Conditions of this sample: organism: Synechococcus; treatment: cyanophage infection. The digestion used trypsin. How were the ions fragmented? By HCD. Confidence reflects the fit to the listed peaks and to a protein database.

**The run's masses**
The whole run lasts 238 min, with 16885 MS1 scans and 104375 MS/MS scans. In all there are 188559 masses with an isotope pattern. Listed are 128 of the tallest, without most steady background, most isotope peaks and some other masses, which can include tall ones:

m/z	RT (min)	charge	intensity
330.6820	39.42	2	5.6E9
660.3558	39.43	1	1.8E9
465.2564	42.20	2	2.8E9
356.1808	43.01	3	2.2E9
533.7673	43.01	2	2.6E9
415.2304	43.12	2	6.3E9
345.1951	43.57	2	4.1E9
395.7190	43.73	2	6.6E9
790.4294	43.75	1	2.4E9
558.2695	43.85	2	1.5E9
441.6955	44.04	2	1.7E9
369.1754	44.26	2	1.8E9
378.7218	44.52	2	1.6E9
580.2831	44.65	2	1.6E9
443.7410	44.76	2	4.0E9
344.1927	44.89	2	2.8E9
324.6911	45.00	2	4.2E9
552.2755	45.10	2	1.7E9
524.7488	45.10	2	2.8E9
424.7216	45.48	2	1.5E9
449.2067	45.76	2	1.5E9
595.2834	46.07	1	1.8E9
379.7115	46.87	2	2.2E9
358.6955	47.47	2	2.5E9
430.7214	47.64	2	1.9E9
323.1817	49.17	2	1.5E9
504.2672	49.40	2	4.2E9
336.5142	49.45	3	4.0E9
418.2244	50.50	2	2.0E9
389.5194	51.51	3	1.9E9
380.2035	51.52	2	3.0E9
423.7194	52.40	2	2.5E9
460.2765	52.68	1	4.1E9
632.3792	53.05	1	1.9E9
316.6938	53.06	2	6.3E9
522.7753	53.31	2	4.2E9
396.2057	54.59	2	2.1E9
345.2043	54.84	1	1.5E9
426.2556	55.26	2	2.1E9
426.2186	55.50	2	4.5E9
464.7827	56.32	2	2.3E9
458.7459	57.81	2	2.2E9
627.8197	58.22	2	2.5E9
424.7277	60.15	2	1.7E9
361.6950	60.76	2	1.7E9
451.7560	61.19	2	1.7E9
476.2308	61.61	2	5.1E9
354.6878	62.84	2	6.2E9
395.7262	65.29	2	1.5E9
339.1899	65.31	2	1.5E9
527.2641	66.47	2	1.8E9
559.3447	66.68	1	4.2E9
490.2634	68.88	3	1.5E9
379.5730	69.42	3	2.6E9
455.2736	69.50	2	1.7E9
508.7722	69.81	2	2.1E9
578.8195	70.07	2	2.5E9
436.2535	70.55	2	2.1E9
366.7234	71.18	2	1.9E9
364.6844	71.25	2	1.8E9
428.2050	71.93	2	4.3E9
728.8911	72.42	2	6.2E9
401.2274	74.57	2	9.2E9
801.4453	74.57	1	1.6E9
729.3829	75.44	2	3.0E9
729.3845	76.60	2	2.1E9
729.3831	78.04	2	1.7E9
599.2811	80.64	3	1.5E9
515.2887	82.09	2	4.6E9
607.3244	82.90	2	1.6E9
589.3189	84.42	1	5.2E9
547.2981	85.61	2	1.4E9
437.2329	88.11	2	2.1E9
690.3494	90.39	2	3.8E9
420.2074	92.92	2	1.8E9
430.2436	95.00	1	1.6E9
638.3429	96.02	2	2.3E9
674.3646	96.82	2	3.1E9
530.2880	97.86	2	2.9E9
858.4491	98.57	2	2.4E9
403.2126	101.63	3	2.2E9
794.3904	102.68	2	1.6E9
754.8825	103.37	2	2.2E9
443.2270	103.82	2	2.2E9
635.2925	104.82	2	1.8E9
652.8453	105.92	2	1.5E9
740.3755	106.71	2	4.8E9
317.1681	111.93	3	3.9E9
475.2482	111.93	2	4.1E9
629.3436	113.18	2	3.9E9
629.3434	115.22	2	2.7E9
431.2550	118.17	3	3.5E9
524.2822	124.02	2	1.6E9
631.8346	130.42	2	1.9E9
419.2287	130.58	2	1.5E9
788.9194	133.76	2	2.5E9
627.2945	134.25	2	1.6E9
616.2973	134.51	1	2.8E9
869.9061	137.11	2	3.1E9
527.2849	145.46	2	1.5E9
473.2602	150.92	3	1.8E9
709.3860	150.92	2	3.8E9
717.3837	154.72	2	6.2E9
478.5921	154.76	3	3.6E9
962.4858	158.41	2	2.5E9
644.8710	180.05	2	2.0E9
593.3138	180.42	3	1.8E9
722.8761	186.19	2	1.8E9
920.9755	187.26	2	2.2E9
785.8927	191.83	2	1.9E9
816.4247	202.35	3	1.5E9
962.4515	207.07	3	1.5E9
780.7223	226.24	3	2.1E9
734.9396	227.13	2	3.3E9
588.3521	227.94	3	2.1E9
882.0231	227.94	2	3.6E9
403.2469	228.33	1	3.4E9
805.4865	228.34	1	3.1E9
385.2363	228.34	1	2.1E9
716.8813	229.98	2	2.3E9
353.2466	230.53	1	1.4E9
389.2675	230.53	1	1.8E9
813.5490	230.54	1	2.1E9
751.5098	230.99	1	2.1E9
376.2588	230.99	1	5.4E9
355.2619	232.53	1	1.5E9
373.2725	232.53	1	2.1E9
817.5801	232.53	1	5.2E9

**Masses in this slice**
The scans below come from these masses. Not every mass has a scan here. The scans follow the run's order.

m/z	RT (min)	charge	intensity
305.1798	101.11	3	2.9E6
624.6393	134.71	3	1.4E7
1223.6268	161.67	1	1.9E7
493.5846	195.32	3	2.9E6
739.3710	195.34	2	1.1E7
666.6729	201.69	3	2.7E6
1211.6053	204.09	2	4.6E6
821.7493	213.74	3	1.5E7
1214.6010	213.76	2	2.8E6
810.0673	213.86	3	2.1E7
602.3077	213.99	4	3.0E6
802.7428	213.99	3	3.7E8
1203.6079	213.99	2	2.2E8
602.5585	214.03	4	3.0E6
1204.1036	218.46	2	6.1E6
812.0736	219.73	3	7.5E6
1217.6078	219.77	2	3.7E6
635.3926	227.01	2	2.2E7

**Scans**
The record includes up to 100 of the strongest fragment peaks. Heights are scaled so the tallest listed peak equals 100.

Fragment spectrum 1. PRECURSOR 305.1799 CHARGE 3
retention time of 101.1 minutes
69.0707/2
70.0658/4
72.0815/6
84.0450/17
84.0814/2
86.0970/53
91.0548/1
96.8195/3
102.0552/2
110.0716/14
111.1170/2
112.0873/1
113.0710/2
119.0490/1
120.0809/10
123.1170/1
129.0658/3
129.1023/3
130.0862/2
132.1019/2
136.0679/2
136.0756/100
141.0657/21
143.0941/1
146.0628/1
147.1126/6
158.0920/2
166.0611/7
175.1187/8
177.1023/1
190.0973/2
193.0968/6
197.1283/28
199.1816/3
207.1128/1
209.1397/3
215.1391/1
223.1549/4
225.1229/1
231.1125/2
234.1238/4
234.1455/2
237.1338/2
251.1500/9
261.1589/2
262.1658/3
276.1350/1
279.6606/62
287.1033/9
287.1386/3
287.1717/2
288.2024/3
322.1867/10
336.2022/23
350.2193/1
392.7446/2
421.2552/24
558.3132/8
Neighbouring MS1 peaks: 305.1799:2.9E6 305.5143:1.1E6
Marked peaks: 175.1187 (y1), 322.1867 (y2), 421.2552 (y3), 558.3132 (y4), 279.6606 (y4^2), 336.2022 (y5^2), 392.7446 (y6^2), 262.1658 (y6^3), 158.0920 (y1-NH3), 225.1229 (b2-H2O), 102.0552 (a1), 215.1391 (a2), 209.1397 (internal HV-CO), 223.1549 (internal IH-CO), 237.1338 (internal HV), 251.1500 (internal IH), 350.2193 (internal IHV), 72.0815 (Imm-V), 84.0450 (Imm-E-H2O), 86.0970 (Imm-L/I), 110.0716 (Imm-H), 112.0873 (Imm-R-NH3), 120.0809 (Imm-F)
Candidate: ELIHVFR (prob. 99%)

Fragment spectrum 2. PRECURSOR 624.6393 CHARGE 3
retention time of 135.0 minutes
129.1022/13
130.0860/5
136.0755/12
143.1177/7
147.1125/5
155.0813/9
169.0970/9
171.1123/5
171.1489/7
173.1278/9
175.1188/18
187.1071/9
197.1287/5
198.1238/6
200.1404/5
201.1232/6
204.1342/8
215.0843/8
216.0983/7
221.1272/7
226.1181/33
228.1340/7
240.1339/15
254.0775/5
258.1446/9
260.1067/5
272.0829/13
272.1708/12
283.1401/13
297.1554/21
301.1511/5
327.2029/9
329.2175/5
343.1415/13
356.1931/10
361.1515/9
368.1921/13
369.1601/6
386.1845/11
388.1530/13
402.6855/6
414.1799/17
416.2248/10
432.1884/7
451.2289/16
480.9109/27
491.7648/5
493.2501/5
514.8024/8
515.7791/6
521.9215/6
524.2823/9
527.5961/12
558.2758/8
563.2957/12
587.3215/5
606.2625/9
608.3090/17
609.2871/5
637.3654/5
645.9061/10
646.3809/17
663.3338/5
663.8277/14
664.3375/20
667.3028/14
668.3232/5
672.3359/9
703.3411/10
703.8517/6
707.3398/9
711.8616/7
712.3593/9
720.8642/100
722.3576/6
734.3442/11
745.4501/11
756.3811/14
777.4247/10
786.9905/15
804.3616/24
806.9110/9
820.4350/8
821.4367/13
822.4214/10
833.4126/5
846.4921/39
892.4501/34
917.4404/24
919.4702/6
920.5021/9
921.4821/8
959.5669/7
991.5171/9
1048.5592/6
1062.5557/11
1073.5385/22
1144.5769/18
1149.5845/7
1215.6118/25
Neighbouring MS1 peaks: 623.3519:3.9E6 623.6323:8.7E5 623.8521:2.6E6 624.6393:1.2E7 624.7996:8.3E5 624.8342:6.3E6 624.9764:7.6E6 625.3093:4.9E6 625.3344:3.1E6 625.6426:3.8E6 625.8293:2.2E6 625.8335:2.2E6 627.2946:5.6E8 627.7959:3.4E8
Marked peaks: 175.1188 (y1), 451.2289 (y3), 226.1181 (y3^2), 667.3028 (y5), 804.3616 (y6), 402.6855 (y6^2), 917.4404 (y7), 1073.5385 (y9), 1144.5769 (y10), 1215.6118 (y11), 608.3090 (y11^2), 672.3359 (y12^2), 720.8642 (y13^2), 756.3811 (y14^2), 806.9110 (y15^2), 260.1067 (b3), 361.1515 (b4), 432.1884 (b5), 663.3338 (y12-H2O^2), 663.8277 (y12-NH3^2), 711.8616 (y13-H2O^2), 712.3593 (y13-NH3^2), 343.1415 (b4-H2O), 414.1799 (b5-H2O), 228.1340 (internal AGV), 297.1554 (internal APQ), 368.1921 (internal APQA), 524.2823 (internal PQAAGV)
Candidate: AGMTAPQAAGVIHTDFER (prob. 99%)

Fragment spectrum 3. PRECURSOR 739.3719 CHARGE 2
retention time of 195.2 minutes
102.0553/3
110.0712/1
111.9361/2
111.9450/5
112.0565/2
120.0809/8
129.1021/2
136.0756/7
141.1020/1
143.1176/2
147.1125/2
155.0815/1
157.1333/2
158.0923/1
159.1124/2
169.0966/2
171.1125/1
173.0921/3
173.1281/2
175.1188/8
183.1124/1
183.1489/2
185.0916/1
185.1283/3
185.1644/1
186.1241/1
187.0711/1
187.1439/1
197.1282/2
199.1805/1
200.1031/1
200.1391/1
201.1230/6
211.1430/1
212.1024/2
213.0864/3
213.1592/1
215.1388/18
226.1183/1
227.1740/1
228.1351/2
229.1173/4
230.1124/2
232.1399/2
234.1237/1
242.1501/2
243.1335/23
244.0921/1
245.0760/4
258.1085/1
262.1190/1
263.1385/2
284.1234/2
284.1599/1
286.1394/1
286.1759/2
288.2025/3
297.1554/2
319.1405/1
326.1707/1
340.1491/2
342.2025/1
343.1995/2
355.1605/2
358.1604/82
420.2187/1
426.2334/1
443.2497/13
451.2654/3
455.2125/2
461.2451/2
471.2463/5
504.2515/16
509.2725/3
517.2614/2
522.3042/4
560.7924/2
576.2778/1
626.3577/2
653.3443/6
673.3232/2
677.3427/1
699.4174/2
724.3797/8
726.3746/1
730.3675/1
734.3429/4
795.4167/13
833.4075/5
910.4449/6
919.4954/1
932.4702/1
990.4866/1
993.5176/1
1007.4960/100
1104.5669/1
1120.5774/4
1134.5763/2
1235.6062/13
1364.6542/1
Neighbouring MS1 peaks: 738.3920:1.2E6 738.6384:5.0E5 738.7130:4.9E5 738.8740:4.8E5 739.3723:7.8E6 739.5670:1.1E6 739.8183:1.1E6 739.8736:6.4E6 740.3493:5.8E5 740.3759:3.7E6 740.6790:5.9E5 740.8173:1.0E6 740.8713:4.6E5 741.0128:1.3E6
Marked peaks: 175.1188 (y1), 288.2025 (y2), 451.2654 (y3), 522.3042 (y4), 653.3443 (y5), 724.3797 (y6), 795.4167 (y7), 910.4449 (y8), 1007.4960 (y9), 504.2515 (y9^2), 1120.5774 (y10), 560.7924 (y10^2), 1235.6062 (y11), 1364.6542 (y12), 243.1335 (b2), 358.1604 (b3), 471.2463 (b4), 158.0923 (y1-NH3), 340.1491 (b3-H2O), 215.1388 (a2), 443.2497 (a4), 730.3675 (prec-H2O^2), 183.1489 (internal LP-CO), 185.0916 (internal PD-CO), 187.0711 (internal DA), 201.1230 (internal DL-CO), 211.1430 (internal LP), 213.0864 (internal PD), 229.1173 (internal DL), 245.0760 (internal ED), 258.1085 (internal DAA), 284.1234 (internal PDA), 326.1707 (internal DLP), 355.1605 (internal PDAA), 455.2125 (internal EDLP), 102.0553 (Imm-E), 136.0756 (Imm-Y)
Candidate: LEDLPDAAMAYLR (prob. 99%)

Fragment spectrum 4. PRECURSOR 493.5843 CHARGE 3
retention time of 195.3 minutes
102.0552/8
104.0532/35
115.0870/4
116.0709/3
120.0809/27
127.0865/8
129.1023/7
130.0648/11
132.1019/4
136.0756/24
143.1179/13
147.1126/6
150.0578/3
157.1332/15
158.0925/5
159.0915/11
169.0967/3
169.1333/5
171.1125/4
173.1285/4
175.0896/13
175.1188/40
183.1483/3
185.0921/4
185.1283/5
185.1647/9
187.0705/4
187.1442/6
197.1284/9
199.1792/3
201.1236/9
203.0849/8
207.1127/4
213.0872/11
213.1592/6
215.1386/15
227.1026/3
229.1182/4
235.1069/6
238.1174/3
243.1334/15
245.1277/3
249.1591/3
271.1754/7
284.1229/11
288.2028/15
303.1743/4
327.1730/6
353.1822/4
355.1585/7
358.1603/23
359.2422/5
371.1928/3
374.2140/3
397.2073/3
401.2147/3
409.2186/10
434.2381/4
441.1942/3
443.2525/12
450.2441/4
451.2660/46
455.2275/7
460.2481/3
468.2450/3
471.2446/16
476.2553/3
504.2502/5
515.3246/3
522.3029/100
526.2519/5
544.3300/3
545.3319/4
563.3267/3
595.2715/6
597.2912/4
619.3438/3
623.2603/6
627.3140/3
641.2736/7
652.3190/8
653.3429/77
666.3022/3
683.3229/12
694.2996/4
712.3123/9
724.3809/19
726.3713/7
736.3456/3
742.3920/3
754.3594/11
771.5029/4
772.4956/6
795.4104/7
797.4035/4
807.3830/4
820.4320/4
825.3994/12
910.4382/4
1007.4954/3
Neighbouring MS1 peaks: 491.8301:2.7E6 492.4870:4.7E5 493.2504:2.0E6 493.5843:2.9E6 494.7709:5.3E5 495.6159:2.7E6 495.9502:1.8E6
Marked peaks: 175.1188 (y1), 288.2028 (y2), 451.2660 (y3), 522.3029 (y4), 653.3429 (y5), 327.1730 (y5^2), 724.3809 (y6), 795.4104 (y7), 910.4382 (y8), 1007.4954 (y9), 504.2502 (y9^2), 243.1334 (b2), 358.1603 (b3), 471.2446 (b4), 683.3229 (b6), 754.3594 (b7), 825.3994 (b8), 158.0925 (y1-NH3), 271.1754 (y2-NH3), 434.2381 (y3-NH3), 736.3456 (b7-H2O), 807.3830 (b8-H2O), 215.1386 (a2), 443.2525 (a4), 797.4035 (a8), 175.0896 (internal AM-CO), 185.0921 (internal PD-CO), 187.0705 (internal DA), 201.1236 (internal DL-CO), 203.0849 (internal AM), 207.1127 (internal AY-CO), 213.0872 (internal PD), 229.1182 (internal DL), 235.1069 (internal AY), 284.1229 (internal PDA), 355.1585 (internal PDAA), 397.2073 (internal LPDA), 441.1942 (internal DLPD), 102.0552 (Imm-E), 104.0532 (Imm-M), 136.0756 (Imm-Y)
Candidate: LEDLPDAAMAYLR selected as M+1 (prob. 99%)

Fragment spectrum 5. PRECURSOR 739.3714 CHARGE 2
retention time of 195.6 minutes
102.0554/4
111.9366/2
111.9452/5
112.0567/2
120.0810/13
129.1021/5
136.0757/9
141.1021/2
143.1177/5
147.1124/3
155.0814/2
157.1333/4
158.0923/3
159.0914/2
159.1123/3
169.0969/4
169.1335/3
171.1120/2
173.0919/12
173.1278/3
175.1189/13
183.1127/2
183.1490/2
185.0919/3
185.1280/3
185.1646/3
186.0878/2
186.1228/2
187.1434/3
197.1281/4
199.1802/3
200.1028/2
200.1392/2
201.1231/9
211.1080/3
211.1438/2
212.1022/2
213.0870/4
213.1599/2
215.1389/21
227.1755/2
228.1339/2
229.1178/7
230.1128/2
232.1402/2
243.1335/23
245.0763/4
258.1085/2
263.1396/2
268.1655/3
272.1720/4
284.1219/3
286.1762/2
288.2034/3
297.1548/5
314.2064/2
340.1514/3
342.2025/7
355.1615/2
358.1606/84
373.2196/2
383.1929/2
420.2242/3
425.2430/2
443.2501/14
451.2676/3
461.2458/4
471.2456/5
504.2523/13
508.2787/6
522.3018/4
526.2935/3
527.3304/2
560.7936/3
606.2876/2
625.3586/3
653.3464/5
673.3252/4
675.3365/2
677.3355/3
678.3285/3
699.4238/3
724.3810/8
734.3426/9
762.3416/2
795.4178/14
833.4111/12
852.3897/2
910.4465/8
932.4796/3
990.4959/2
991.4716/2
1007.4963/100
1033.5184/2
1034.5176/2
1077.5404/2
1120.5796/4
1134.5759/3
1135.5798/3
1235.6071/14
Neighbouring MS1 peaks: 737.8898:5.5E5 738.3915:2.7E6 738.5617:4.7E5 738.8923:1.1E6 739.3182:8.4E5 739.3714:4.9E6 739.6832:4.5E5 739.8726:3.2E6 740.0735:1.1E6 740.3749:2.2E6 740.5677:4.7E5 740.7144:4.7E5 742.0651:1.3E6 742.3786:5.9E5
The same precursor as scan 3 and at about the same time. Recurring here: that scan's y6, y7, y8, y9, y9^2, y10, y10^2 and y11.
Marked peaks: 175.1189 (y1), 288.2034 (y2), 451.2676 (y3), 522.3018 (y4), 653.3464 (y5), 724.3810 (y6), 795.4178 (y7), 910.4465 (y8), 1007.4963 (y9), 504.2523 (y9^2), 1120.5796 (y10), 560.7936 (y10^2), 1235.6071 (y11), 243.1335 (b2), 358.1606 (b3), 471.2456 (b4), 158.0923 (y1-NH3), 340.1514 (b3-H2O), 215.1389 (a2), 443.2501 (a4), 183.1490 (internal LP-CO), 185.0919 (internal PD-CO), 201.1231 (internal DL-CO), 211.1438 (internal LP), 213.0870 (internal PD), 229.1178 (internal DL), 245.0763 (internal ED), 258.1085 (internal DAA), 284.1219 (internal PDA), 355.1615 (internal PDAA), 102.0554 (Imm-E), 136.0757 (Imm-Y)
Candidate: LEDLPDAAMAYLR (prob. 99%)

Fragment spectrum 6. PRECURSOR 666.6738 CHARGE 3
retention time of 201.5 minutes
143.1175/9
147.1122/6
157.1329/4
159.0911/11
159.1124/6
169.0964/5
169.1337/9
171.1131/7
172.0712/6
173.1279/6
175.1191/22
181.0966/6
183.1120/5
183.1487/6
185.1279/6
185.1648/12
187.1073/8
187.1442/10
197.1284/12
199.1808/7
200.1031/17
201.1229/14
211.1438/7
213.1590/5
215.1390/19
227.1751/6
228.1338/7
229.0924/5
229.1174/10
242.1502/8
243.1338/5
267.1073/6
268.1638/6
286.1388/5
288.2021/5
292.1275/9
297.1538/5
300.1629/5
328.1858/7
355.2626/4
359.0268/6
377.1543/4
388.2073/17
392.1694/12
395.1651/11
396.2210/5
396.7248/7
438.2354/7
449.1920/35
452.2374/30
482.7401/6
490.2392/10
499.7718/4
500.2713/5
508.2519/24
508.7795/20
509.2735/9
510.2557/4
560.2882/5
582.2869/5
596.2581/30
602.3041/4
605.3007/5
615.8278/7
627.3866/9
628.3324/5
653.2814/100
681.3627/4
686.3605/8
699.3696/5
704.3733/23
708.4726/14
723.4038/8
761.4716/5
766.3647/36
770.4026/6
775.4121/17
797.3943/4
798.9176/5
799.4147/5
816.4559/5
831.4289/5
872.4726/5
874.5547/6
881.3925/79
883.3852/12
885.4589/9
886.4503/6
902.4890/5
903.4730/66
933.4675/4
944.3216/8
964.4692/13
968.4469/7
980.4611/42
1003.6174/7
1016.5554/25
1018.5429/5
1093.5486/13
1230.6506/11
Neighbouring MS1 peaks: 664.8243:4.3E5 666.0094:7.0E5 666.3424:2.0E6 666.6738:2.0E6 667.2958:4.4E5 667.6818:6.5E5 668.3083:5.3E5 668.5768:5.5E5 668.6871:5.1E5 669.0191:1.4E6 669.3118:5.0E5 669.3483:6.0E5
Marked peaks: 175.1191 (y1), 392.1694 (y3), 449.1920 (y4), 596.2581 (y5), 653.2814 (y6), 766.3647 (y7), 881.3925 (y8), 980.4611 (y9), 1093.5486 (y10), 267.1073 (b2), 395.1651 (b3), 508.2519 (b4), 605.3007 (b5), 704.3733 (b6), 775.4121 (b7), 388.2073 (b7^2), 903.4730 (b8), 452.2374 (b8^2), 1016.5554 (b9), 508.7795 (b9^2), 1230.6506 (b11), 615.8278 (b11^2), 831.4289 (b16^2), 602.3041 (y11-H2O^2), 377.1543 (b3-H2O), 490.2392 (b4-H2O), 686.3605 (b6-H2O), 885.4589 (b8-H2O), 886.4503 (b8-NH3), 499.7718 (b9-H2O^2), 500.2713 (b9-NH3^2), 143.1175 (internal VA-CO), 169.1337 (internal PV-CO), 171.1131 (internal VA), 183.1487 (internal LP-CO), 185.1648 (internal LV-CO), 197.1284 (internal PV), 200.1031 (internal AQ), 201.1229 (internal DL-CO), 211.1438 (internal LP), 213.1590 (internal LV), 229.1174 (internal DL), 242.1502 (internal QL), 268.1638 (internal PVA), 286.1388 (internal DLG), 328.1858 (internal LVD), 396.2210 (internal PVAQ)
Candidate: EHQLPVAQLVDLGFGGC[Carbamidomethyl]R selected as M+2 (prob. 99%)

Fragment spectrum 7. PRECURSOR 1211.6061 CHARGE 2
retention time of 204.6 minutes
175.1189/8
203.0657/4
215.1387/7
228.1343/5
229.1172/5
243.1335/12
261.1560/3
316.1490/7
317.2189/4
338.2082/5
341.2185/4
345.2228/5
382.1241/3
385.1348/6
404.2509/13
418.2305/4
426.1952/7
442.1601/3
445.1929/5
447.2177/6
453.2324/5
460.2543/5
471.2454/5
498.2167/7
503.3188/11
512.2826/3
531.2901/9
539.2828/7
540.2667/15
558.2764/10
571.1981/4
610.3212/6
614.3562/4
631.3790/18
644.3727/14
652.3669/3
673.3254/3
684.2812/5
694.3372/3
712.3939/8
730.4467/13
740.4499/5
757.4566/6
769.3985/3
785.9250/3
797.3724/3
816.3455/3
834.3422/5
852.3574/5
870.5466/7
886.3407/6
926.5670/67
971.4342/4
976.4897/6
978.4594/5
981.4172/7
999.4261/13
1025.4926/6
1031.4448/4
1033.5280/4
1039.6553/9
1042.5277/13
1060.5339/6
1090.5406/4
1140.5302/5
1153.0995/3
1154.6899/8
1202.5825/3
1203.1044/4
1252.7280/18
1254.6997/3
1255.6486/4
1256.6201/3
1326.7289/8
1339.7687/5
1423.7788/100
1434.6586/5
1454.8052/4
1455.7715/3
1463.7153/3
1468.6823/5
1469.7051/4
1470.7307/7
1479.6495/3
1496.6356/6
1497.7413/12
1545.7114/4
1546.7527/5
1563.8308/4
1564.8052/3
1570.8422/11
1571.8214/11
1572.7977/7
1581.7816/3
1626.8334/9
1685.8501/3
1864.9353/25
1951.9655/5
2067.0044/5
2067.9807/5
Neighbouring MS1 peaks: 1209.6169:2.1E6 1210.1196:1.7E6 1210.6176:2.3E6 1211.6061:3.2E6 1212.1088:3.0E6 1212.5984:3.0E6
Marked peaks: no ion series assigned
Candidate: no peptide assigned

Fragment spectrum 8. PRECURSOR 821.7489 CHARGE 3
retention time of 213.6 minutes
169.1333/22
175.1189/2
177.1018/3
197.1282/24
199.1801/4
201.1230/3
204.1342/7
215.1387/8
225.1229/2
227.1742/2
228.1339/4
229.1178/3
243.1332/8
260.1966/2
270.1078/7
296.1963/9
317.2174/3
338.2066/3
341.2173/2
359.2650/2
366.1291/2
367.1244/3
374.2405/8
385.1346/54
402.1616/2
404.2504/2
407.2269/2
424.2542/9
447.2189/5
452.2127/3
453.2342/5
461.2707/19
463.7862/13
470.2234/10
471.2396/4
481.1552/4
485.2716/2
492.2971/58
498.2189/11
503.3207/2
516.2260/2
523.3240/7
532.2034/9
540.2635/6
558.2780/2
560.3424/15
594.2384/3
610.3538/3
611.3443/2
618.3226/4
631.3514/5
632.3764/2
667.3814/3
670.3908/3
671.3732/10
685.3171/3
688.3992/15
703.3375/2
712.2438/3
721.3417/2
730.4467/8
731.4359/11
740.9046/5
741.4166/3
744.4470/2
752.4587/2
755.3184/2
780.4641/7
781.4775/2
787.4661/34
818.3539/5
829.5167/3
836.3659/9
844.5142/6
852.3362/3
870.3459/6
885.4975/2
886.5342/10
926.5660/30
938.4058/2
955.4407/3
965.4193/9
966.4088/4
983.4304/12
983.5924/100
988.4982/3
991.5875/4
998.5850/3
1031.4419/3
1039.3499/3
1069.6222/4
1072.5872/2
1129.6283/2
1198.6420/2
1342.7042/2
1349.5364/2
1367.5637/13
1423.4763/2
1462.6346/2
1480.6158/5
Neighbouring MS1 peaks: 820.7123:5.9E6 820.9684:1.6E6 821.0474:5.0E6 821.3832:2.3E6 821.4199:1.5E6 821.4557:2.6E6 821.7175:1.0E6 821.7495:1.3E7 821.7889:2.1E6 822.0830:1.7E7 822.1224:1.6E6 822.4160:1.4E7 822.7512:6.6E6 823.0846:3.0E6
Marked peaks: no ion series assigned
Candidate: no peptide assigned

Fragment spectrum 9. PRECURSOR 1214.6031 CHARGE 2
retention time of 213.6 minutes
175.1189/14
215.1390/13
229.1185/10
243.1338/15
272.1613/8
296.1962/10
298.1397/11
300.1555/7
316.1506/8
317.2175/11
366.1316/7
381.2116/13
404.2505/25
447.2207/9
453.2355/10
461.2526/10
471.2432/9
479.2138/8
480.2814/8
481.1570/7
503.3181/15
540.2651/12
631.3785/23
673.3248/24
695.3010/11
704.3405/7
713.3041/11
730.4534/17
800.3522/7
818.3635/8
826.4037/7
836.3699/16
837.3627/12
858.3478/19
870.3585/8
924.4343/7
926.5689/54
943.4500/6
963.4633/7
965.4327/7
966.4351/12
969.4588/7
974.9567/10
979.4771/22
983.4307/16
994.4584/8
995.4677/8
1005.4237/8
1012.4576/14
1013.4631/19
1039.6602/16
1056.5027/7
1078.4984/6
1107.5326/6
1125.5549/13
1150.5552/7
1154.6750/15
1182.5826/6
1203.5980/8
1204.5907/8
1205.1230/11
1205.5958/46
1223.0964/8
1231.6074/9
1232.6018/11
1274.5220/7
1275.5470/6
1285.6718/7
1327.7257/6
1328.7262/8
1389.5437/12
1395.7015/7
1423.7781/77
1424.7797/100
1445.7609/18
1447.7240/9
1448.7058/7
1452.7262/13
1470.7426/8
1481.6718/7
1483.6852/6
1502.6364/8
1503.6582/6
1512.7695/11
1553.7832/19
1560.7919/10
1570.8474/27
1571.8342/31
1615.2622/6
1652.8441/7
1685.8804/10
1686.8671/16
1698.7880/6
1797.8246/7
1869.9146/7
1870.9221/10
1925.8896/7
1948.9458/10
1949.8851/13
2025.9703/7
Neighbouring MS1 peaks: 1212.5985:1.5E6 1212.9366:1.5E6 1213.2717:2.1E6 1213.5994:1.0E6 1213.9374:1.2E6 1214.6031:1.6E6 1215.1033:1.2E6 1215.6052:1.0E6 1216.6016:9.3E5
Marked peaks: 317.2175 (y3), 404.2505 (y4), 503.3181 (y5), 631.3785 (y6), 730.4534 (y7), 926.5689 (y9), 1039.6602 (y10), 1154.6750 (y11), 1423.7781 (y14), 1570.8474 (y15), 1870.9221 (y17), 979.4771 (y18^2), 243.1338 (b2), 471.2432 (b4), 858.3478 (b7), 1005.4237 (b8), 1274.5220 (b11), 1389.5437 (b12), 1502.6364 (b13), 1797.8246 (b16), 1925.8896 (b17), 453.2355 (b4-H2O), 540.2651 (b5-H2O), 215.1390 (a2), 1205.5958 (prec-H2O^2), 296.1962 (internal PVV), 298.1397 (internal LDS-H2O), 316.1506 (internal LDS), 366.1316 (internal DSY), 479.2138 (internal LDSY), 1424.7797 (y14+i)
Candidate: ELLDSYDFPGDDIPVVQVSGLK + a sodium ion in place of a proton (+21.982 Da) (site open) (prob. 90%)

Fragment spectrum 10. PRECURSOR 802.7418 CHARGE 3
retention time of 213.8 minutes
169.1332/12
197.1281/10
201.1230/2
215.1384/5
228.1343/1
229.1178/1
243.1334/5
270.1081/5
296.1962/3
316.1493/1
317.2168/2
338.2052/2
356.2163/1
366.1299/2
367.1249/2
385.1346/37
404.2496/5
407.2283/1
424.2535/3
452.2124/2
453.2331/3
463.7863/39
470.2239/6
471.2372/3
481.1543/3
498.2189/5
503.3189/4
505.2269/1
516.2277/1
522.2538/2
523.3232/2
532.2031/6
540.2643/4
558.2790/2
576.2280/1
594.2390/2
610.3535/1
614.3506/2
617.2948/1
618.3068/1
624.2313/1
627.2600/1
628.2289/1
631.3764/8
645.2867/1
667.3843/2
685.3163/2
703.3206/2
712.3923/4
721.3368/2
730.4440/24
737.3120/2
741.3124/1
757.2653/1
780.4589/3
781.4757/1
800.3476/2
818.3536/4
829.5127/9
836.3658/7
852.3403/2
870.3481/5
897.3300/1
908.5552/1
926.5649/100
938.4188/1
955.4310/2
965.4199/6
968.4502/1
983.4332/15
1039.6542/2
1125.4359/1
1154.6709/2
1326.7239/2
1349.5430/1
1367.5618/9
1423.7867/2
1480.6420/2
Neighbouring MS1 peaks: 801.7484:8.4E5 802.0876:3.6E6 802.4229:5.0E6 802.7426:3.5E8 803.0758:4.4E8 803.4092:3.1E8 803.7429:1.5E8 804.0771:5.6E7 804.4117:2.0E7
Relative to scan 9, this peptide measures about 21.99 Da lighter. The peaks in common include that scan's y4, y5, y6, y7, y9, y10, y11 and y14. Shifted by that mass: scan 9's b7 to 836.3658, b8 to 983.4332, b12 to 1367.5618, b13 to 1480.6420.
Marked peaks: 317.2168 (y3), 404.2496 (y4), 503.3189 (y5), 631.3764 (y6), 730.4440 (y7), 829.5127 (y8), 926.5649 (y9), 463.7863 (y9^2), 1039.6542 (y10), 1154.6709 (y11), 1326.7239 (y13), 1423.7867 (y14), 712.3923 (y14^2), 243.1334 (b2), 356.2163 (b3), 558.2790 (b5), 721.3368 (b6), 836.3658 (b7), 983.4332 (b8), 1367.5618 (b12), 1480.6420 (b13), 614.3506 (y6-NH3), 908.5552 (y9-H2O), 338.2052 (b3-H2O), 453.2331 (b4-H2O), 540.2643 (b5-H2O), 818.3536 (b7-H2O), 965.4199 (b8-H2O), 1349.5430 (b12-H2O), 215.1384 (a2), 169.1332 (internal PV-CO), 197.1281 (internal PV), 201.1230 (internal LD-CO), 228.1343 (internal VQ), 229.1178 (internal LD), 270.1081 (internal PGD), 296.1962 (internal PVV), 316.1493 (internal LDS), 366.1299 (internal DSY), 385.1346 (internal PGDD), 424.2535 (internal PVVQ), 481.1543 (internal DSYD), 498.2189 (internal PGDDI), 523.3232 (internal PVVQV), 610.3535 (internal PVVQVS)
Candidate: ELLDSYDFPGDDIPVVQVSGLK (prob. 99%)

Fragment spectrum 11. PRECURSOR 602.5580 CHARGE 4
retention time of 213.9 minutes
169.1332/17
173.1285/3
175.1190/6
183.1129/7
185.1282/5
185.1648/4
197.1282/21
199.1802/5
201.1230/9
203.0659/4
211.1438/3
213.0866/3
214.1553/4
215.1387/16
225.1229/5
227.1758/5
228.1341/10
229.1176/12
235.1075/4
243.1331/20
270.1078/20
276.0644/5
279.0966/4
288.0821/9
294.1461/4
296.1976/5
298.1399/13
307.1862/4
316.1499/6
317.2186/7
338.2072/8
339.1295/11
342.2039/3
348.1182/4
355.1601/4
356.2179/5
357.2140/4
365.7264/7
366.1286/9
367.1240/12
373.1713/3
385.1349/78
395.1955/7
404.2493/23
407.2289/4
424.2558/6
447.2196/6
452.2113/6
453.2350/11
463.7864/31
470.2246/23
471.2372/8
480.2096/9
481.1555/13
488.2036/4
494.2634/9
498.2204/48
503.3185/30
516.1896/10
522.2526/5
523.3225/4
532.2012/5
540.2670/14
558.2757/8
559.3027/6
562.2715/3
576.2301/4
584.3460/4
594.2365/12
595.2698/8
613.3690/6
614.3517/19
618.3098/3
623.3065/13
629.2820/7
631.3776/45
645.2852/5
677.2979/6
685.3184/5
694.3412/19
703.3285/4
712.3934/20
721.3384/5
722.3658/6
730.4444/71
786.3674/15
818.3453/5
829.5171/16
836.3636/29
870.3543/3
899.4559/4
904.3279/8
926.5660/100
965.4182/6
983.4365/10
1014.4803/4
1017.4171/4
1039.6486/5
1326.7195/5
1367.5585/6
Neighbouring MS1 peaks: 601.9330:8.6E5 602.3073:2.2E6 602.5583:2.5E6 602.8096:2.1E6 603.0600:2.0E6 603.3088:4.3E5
Marked peaks: 317.2186 (y3), 404.2493 (y4), 503.3185 (y5), 631.3776 (y6), 730.4444 (y7), 365.7264 (y7^2), 829.5171 (y8), 926.5660 (y9), 463.7864 (y9^2), 1039.6486 (y10), 1326.7195 (y13), 712.3934 (y14^2), 243.1331 (b2), 356.2179 (b3), 558.2757 (b5), 721.3384 (b6), 836.3636 (b7), 983.4365 (b8), 1367.5585 (b12), 613.3690 (y6-H2O), 614.3517 (y6-NH3), 307.1862 (y6-H2O^2), 357.2140 (y7-NH3^2), 225.1229 (b2-H2O), 338.2072 (b3-H2O), 453.2350 (b4-H2O), 540.2670 (b5-H2O), 703.3285 (b6-H2O), 965.4182 (b8-H2O), 215.1387 (a2), 169.1332 (internal PV-CO), 197.1282 (internal PV), 199.1802 (internal LL-CO), 201.1230 (internal LD-CO), 203.0659 (internal DS), 211.1438 (internal IP), 227.1758 (internal LL), 228.1341 (internal VQ), 229.1176 (internal LD), 270.1078 (internal PGD), 279.0966 (internal YD), 288.0821 (internal GDD), 296.1976 (internal PVV), 298.1399 (internal LDS-H2O), 316.1499 (internal LDS), 342.2039 (internal LLD), 348.1182 (internal DSY-H2O), 366.1286 (internal DSY), 385.1349 (internal PGDD), 424.2558 (internal PVVQ), 481.1555 (internal DSYD), 498.2204 (internal PGDDI), 523.3225 (internal PVVQV), 595.2698 (internal PGDDIP)
Candidate: ELLDSYDFPGDDIPVVQVSGLK selected as M+1 (prob. 99%)

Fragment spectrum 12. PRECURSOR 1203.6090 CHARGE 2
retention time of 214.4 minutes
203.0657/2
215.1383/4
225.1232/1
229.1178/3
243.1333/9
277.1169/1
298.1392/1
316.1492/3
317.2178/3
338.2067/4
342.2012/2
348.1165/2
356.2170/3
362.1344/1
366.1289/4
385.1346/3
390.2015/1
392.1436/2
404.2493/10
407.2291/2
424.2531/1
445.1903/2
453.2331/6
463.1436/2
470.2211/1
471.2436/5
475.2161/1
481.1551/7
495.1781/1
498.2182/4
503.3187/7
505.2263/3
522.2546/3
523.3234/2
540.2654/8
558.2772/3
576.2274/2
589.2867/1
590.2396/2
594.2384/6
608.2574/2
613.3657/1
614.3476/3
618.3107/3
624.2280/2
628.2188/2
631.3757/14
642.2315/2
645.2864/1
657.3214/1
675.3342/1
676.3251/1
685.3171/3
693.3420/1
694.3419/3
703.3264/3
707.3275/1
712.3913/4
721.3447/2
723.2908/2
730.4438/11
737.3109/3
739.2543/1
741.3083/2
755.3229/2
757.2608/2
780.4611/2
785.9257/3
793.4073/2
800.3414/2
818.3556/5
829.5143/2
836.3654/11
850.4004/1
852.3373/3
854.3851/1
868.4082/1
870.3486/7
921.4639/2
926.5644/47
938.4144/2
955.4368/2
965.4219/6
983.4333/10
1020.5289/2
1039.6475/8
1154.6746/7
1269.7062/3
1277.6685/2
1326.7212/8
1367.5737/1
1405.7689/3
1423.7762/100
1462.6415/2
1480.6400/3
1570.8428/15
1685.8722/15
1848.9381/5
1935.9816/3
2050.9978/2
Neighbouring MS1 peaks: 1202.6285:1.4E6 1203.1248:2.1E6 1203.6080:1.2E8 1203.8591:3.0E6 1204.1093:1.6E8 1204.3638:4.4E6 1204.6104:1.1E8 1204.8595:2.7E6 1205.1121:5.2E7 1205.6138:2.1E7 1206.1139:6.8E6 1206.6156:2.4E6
The same neutral mass as scan 10, in a different charge state. The peaks in common include that scan's y7, y8, y9, y10, y11, y13, y14 and y14^2.
Marked peaks: 317.2178 (y3), 404.2493 (y4), 503.3187 (y5), 631.3757 (y6), 730.4438 (y7), 829.5143 (y8), 926.5644 (y9), 1039.6475 (y10), 1154.6746 (y11), 1269.7062 (y12), 1326.7212 (y13), 1423.7762 (y14), 712.3913 (y14^2), 1570.8428 (y15), 785.9257 (y15^2), 1685.8722 (y16), 1848.9381 (y17), 1935.9816 (y18), 2050.9978 (y19), 243.1333 (b2), 356.2170 (b3), 471.2436 (b4), 558.2772 (b5), 721.3447 (b6), 836.3654 (b7), 983.4333 (b8), 1480.6400 (b13), 613.3657 (y6-H2O), 614.3476 (y6-NH3), 1405.7689 (y14-H2O), 225.1232 (b2-H2O), 338.2067 (b3-H2O), 453.2331 (b4-H2O), 540.2654 (b5-H2O), 703.3264 (b6-H2O), 818.3556 (b7-H2O), 965.4219 (b8-H2O), 1462.6415 (b13-H2O), 215.1383 (a2), 693.3420 (a6), 955.4368 (a8), 203.0657 (internal DS), 229.1178 (internal LD), 298.1392 (internal LDS-H2O), 316.1492 (internal LDS), 342.2012 (internal LLD), 348.1165 (internal DSY-H2O), 366.1289 (internal DSY), 385.1346 (internal PGDD), 424.2531 (internal PVVQ), 481.1551 (internal DSYD), 498.2182 (internal PGDDI), 523.3234 (internal PVVQV)
Candidate: ELLDSYDFPGDDIPVVQVSGLK (prob. 99%)

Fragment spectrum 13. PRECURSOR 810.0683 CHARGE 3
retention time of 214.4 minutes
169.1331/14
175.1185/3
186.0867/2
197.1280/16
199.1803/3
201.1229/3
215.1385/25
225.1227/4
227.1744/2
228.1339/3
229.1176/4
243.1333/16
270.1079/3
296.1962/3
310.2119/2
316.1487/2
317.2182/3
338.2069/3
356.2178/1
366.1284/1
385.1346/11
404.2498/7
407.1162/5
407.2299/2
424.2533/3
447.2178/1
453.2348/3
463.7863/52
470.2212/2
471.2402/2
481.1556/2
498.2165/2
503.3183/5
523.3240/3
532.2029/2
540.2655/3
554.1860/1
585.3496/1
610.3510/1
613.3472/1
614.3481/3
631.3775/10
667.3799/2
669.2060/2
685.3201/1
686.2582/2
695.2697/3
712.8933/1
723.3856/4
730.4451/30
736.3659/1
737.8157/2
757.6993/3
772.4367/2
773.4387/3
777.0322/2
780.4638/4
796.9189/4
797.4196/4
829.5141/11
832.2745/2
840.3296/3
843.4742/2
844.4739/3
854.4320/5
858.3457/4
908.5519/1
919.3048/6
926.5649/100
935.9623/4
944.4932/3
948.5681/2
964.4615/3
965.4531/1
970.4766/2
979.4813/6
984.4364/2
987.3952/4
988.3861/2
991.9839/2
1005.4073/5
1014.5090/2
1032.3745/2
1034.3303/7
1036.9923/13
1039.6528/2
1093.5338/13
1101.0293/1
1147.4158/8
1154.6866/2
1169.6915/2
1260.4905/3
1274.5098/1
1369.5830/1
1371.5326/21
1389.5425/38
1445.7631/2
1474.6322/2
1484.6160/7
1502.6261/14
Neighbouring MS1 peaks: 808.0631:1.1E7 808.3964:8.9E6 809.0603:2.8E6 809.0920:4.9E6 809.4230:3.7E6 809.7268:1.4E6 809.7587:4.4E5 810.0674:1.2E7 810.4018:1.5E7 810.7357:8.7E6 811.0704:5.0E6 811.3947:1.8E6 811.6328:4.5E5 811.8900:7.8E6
The same neutral mass as scan 9, at another charge. A modification may sit on another residue here, which would move the fragments between the two sites. Shared peaks include scan 9's y4, y5, y6, y7, y9, y10, y11 and y18^2.
Marked peaks: 317.2182 (y3), 404.2498 (y4), 503.3183 (y5), 631.3775 (y6), 730.4451 (y7), 829.5141 (y8), 926.5649 (y9), 463.7863 (y9^2), 1039.6528 (y10), 1154.6866 (y11), 1445.7631 (y14), 723.3856 (y14^2), 796.9189 (y15^2), 854.4320 (y16^2), 935.9623 (y17^2), 979.4813 (y18^2), 1036.9923 (y19^2), 1093.5338 (y20^2), 243.1333 (b2), 356.2178 (b3), 471.2402 (b4), 1274.5098 (b11), 1389.5425 (b12), 1502.6261 (b13), 614.3481 (y6-NH3), 908.5519 (y9-H2O), 970.4766 (y18-H2O^2), 225.1227 (b2-H2O), 338.2069 (b3-H2O), 453.2348 (b4-H2O), 540.2655 (b5-H2O), 1371.5326 (b12-H2O), 1484.6160 (b13-H2O), 215.1385 (a2), 1474.6322 (a13), 169.1331 (internal PV-CO), 197.1280 (internal PV), 199.1803 (internal LL-CO), 201.1229 (internal LD-CO), 227.1744 (internal LL), 228.1339 (internal VQ), 229.1176 (internal LD), 296.1962 (internal PVV), 310.2119 (internal IPV), 316.1487 (internal LDS), 366.1284 (internal DSY), 407.1162 (internal PGD[Cation:Na]D), 424.2533 (internal PVVQ), 481.1556 (internal DSYD), 523.3240 (internal PVVQV), 610.3510 (internal PVVQVS), 797.4196 (y15^2+i)
Candidate: ELLDSYDFPGDDIPVVQVSGLK with a sodium ion in place of a proton (+21.982 Da); the site is not settled (prob. 90%)

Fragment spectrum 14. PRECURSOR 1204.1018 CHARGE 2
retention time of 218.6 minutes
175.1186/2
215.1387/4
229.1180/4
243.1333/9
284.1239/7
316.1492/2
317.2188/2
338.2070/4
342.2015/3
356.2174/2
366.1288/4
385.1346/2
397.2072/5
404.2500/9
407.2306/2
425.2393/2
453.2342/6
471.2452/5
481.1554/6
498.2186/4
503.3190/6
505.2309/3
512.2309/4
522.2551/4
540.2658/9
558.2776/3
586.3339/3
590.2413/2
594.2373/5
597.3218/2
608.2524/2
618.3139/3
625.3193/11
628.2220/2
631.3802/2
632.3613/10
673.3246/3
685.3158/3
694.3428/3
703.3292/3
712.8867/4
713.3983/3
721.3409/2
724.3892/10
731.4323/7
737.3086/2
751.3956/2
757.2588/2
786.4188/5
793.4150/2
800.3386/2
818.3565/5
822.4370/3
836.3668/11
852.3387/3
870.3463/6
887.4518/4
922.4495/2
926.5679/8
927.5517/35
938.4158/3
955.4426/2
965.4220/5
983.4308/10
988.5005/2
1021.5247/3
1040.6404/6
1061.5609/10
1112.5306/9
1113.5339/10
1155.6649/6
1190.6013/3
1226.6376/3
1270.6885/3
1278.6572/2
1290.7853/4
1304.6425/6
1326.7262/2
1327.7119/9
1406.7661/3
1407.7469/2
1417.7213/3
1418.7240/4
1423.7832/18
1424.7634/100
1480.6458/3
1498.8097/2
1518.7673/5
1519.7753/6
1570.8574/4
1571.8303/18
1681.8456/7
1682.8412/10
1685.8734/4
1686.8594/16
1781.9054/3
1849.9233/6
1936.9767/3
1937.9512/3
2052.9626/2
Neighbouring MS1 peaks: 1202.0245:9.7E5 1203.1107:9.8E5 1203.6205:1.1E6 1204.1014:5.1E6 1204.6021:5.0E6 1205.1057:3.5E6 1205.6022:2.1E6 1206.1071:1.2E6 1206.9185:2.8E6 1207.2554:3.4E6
Against scan 10, this peptide measures about 0.99 Da heavier. The peaks in common include scan 10's b5, b6, b7, b8, b13, y3, y4 and y5. Shifted by that mass: scan 10's y6 to 632.3613, y7 to 731.4323, y9 to 927.5517, y10 to 1040.6404, y11 to 1155.6649.
Marked peaks: 317.2188 (y3), 404.2500 (y4), 503.3190 (y5), 632.3613 (y6), 731.4323 (y7), 927.5517 (y9), 1040.6404 (y10), 1155.6649 (y11), 1270.6885 (y12), 1327.7119 (y13), 1424.7634 (y14), 712.8867 (y14^2), 1571.8303 (y15), 786.4188 (y15^2), 1686.8594 (y16), 1849.9233 (y17), 243.1333 (b2), 356.2174 (b3), 471.2452 (b4), 558.2776 (b5), 721.3409 (b6), 836.3668 (b7), 983.4308 (b8), 1480.6458 (b13), 1407.7469 (y14-NH3), 338.2070 (b3-H2O), 453.2342 (b4-H2O), 540.2658 (b5-H2O), 703.3292 (b6-H2O), 818.3565 (b7-H2O), 965.4220 (b8-H2O), 215.1387 (a2), 955.4426 (a8), 229.1180 (internal LD), 316.1492 (internal LDS), 342.2015 (internal LLD), 366.1288 (internal DSY), 385.1346 (internal PGDD), 425.2393 (internal DIPV), 481.1554 (internal DSYD), 498.2186 (internal PGDDI)
Candidate: ELLDSYDFPGDDIPVVQ[Deamidated]VSGLK (prob. 99%)

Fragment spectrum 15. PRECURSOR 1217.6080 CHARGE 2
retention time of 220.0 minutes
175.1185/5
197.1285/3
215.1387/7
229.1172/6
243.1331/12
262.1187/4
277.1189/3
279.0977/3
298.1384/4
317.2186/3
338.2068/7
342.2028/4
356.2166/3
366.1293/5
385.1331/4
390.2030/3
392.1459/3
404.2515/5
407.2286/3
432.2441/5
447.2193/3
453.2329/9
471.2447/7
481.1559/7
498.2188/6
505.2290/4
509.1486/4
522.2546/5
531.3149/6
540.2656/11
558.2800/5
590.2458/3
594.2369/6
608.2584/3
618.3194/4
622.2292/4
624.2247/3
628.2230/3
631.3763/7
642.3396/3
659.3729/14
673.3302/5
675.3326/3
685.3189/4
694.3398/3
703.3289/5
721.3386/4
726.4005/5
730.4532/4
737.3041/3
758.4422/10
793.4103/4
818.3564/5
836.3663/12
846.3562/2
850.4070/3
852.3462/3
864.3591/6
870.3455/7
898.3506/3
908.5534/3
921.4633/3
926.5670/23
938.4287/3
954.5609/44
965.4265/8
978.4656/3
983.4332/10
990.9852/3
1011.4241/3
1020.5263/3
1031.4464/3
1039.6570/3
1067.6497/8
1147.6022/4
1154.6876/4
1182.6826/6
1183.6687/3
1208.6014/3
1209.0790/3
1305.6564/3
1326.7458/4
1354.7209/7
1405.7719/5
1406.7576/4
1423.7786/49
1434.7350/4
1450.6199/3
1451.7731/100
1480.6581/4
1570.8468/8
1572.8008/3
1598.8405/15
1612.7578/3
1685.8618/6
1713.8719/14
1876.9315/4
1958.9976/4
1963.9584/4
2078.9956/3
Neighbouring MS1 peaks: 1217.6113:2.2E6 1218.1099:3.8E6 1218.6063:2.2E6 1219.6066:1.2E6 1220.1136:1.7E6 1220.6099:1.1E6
Relative to scan 10, the neutral mass is about 28.00 Da heavier. Recurring here: scan 10's b2, b3, b5, b6, b7, b8, b13 and y3. Shifted by that mass: that scan's y4 to 432.2441, y5 to 531.3149, y6 to 659.3729, y7 to 758.4422, y9 to 954.5609.
Marked peaks: 317.2186 (y3), 432.2441 (y4), 531.3149 (y5), 659.3729 (y6), 758.4422 (y7), 954.5609 (y9), 1067.6497 (y10), 1182.6826 (y11), 1354.7209 (y13), 1451.7731 (y14), 726.4005 (y14^2), 1598.8405 (y15), 1713.8719 (y16), 1876.9315 (y17), 1963.9584 (y18), 2078.9956 (y19), 243.1331 (b2), 356.2166 (b3), 471.2447 (b4), 558.2800 (b5), 721.3386 (b6), 836.3663 (b7), 983.4332 (b8), 1480.6581 (b13), 642.3396 (y6-NH3), 1434.7350 (y14-NH3), 338.2068 (b3-H2O), 453.2329 (b4-H2O), 540.2656 (b5-H2O), 703.3289 (b6-H2O), 818.3564 (b7-H2O), 965.4265 (b8-H2O), 215.1387 (a2), 1208.6014 (prec-H2O^2), 1209.0790 (prec-NH3^2), 197.1285 (internal PV), 229.1172 (internal LD), 279.0977 (internal YD), 342.2028 (internal LLD), 366.1293 (internal DSY), 385.1331 (internal PGDD), 481.1559 (internal DSYD), 498.2188 (internal PGDDI)
Candidate: ELLDSYDFPGDDIPVVQVS[Formyl]GLK (prob. 90%)

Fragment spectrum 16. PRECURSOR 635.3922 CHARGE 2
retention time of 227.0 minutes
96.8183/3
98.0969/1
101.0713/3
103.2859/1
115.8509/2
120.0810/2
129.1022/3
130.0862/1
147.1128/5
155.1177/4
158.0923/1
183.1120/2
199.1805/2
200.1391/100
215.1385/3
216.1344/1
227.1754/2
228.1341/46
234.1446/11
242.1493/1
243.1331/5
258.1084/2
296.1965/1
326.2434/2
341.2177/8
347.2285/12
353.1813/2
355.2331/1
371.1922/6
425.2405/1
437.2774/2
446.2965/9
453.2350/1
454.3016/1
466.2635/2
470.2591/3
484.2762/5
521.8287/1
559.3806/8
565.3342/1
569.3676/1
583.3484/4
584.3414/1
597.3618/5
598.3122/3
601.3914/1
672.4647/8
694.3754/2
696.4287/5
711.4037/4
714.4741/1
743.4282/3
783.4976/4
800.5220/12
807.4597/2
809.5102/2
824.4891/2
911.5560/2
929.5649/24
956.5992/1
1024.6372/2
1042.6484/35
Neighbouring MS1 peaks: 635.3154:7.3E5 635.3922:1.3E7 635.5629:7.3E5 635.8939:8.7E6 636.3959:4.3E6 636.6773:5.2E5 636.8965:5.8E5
Marked peaks: 147.1128 (y1), 234.1446 (y2), 347.2285 (y3), 446.2965 (y4), 559.3806 (y5), 672.4647 (y6), 800.5220 (y7), 929.5649 (y8), 1042.6484 (y9), 521.8287 (y9^2), 228.1341 (b2), 341.2177 (b3), 470.2591 (b4), 711.4037 (b6), 824.4891 (b7), 129.1022 (y1-H2O), 130.0862 (y1-NH3), 216.1344 (y2-H2O), 783.4976 (y7-NH3), 911.5560 (y8-H2O), 1024.6372 (y9-H2O), 569.3676 (y10-H2O^2), 694.3754 (b6-NH3), 807.4597 (b7-NH3), 200.1391 (a2), 199.1805 (internal LL-CO), 215.1385 (internal LE-CO), 227.1754 (internal LL), 242.1493 (internal QL), 243.1331 (internal LE), 258.1084 (internal EQ), 326.2434 (internal LLV), 353.1813 (internal LEQ-H2O), 355.2331 (internal QLL), 371.1922 (internal LEQ), 454.3016 (internal QLLV), 484.2762 (internal LLEQ), 101.0713 (Imm-Q)
Candidate: [Carbamidomethyl]-GLLEQLLVLSK (prob. 45%)

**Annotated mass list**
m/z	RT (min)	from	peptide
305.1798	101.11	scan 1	ELIHVFR
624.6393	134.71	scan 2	AGMTAPQAAGVIHTDFER
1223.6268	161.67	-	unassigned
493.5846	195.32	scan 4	LEDLPDAAMAYLR selected as M+1
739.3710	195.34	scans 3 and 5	LEDLPDAAMAYLR
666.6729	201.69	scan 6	EHQLPVAQLVDLGFGGC[Carbamidomethyl]R selected as M+2
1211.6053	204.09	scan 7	unassigned
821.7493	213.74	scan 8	unassigned
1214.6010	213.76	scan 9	ELLDSYDFPGDDIPVVQVSGLK and a sodium ion in place of a proton (+21.982 Da), position not fixed by the fragments
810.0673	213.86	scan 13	ELLDSYDFPGDDIPVVQVSGLK and a sodium ion in place of a proton (+21.982 Da), position not fixed by the fragments
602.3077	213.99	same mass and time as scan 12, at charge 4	ELLDSYDFPGDDIPVVQVSGLK
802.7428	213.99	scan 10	ELLDSYDFPGDDIPVVQVSGLK
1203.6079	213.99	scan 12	ELLDSYDFPGDDIPVVQVSGLK
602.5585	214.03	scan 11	ELLDSYDFPGDDIPVVQVSGLK selected as M+1
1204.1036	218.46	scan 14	ELLDSYDFPGDDIPVVQ[Deamidated]VSGLK
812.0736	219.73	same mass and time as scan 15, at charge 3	ELLDSYDFPGDDIPVVQVS[Formyl]GLK
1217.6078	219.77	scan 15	ELLDSYDFPGDDIPVVQVS[Formyl]GLK
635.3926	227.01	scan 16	[Carbamidomethyl]-GLLEQLLVLSK (only a guess)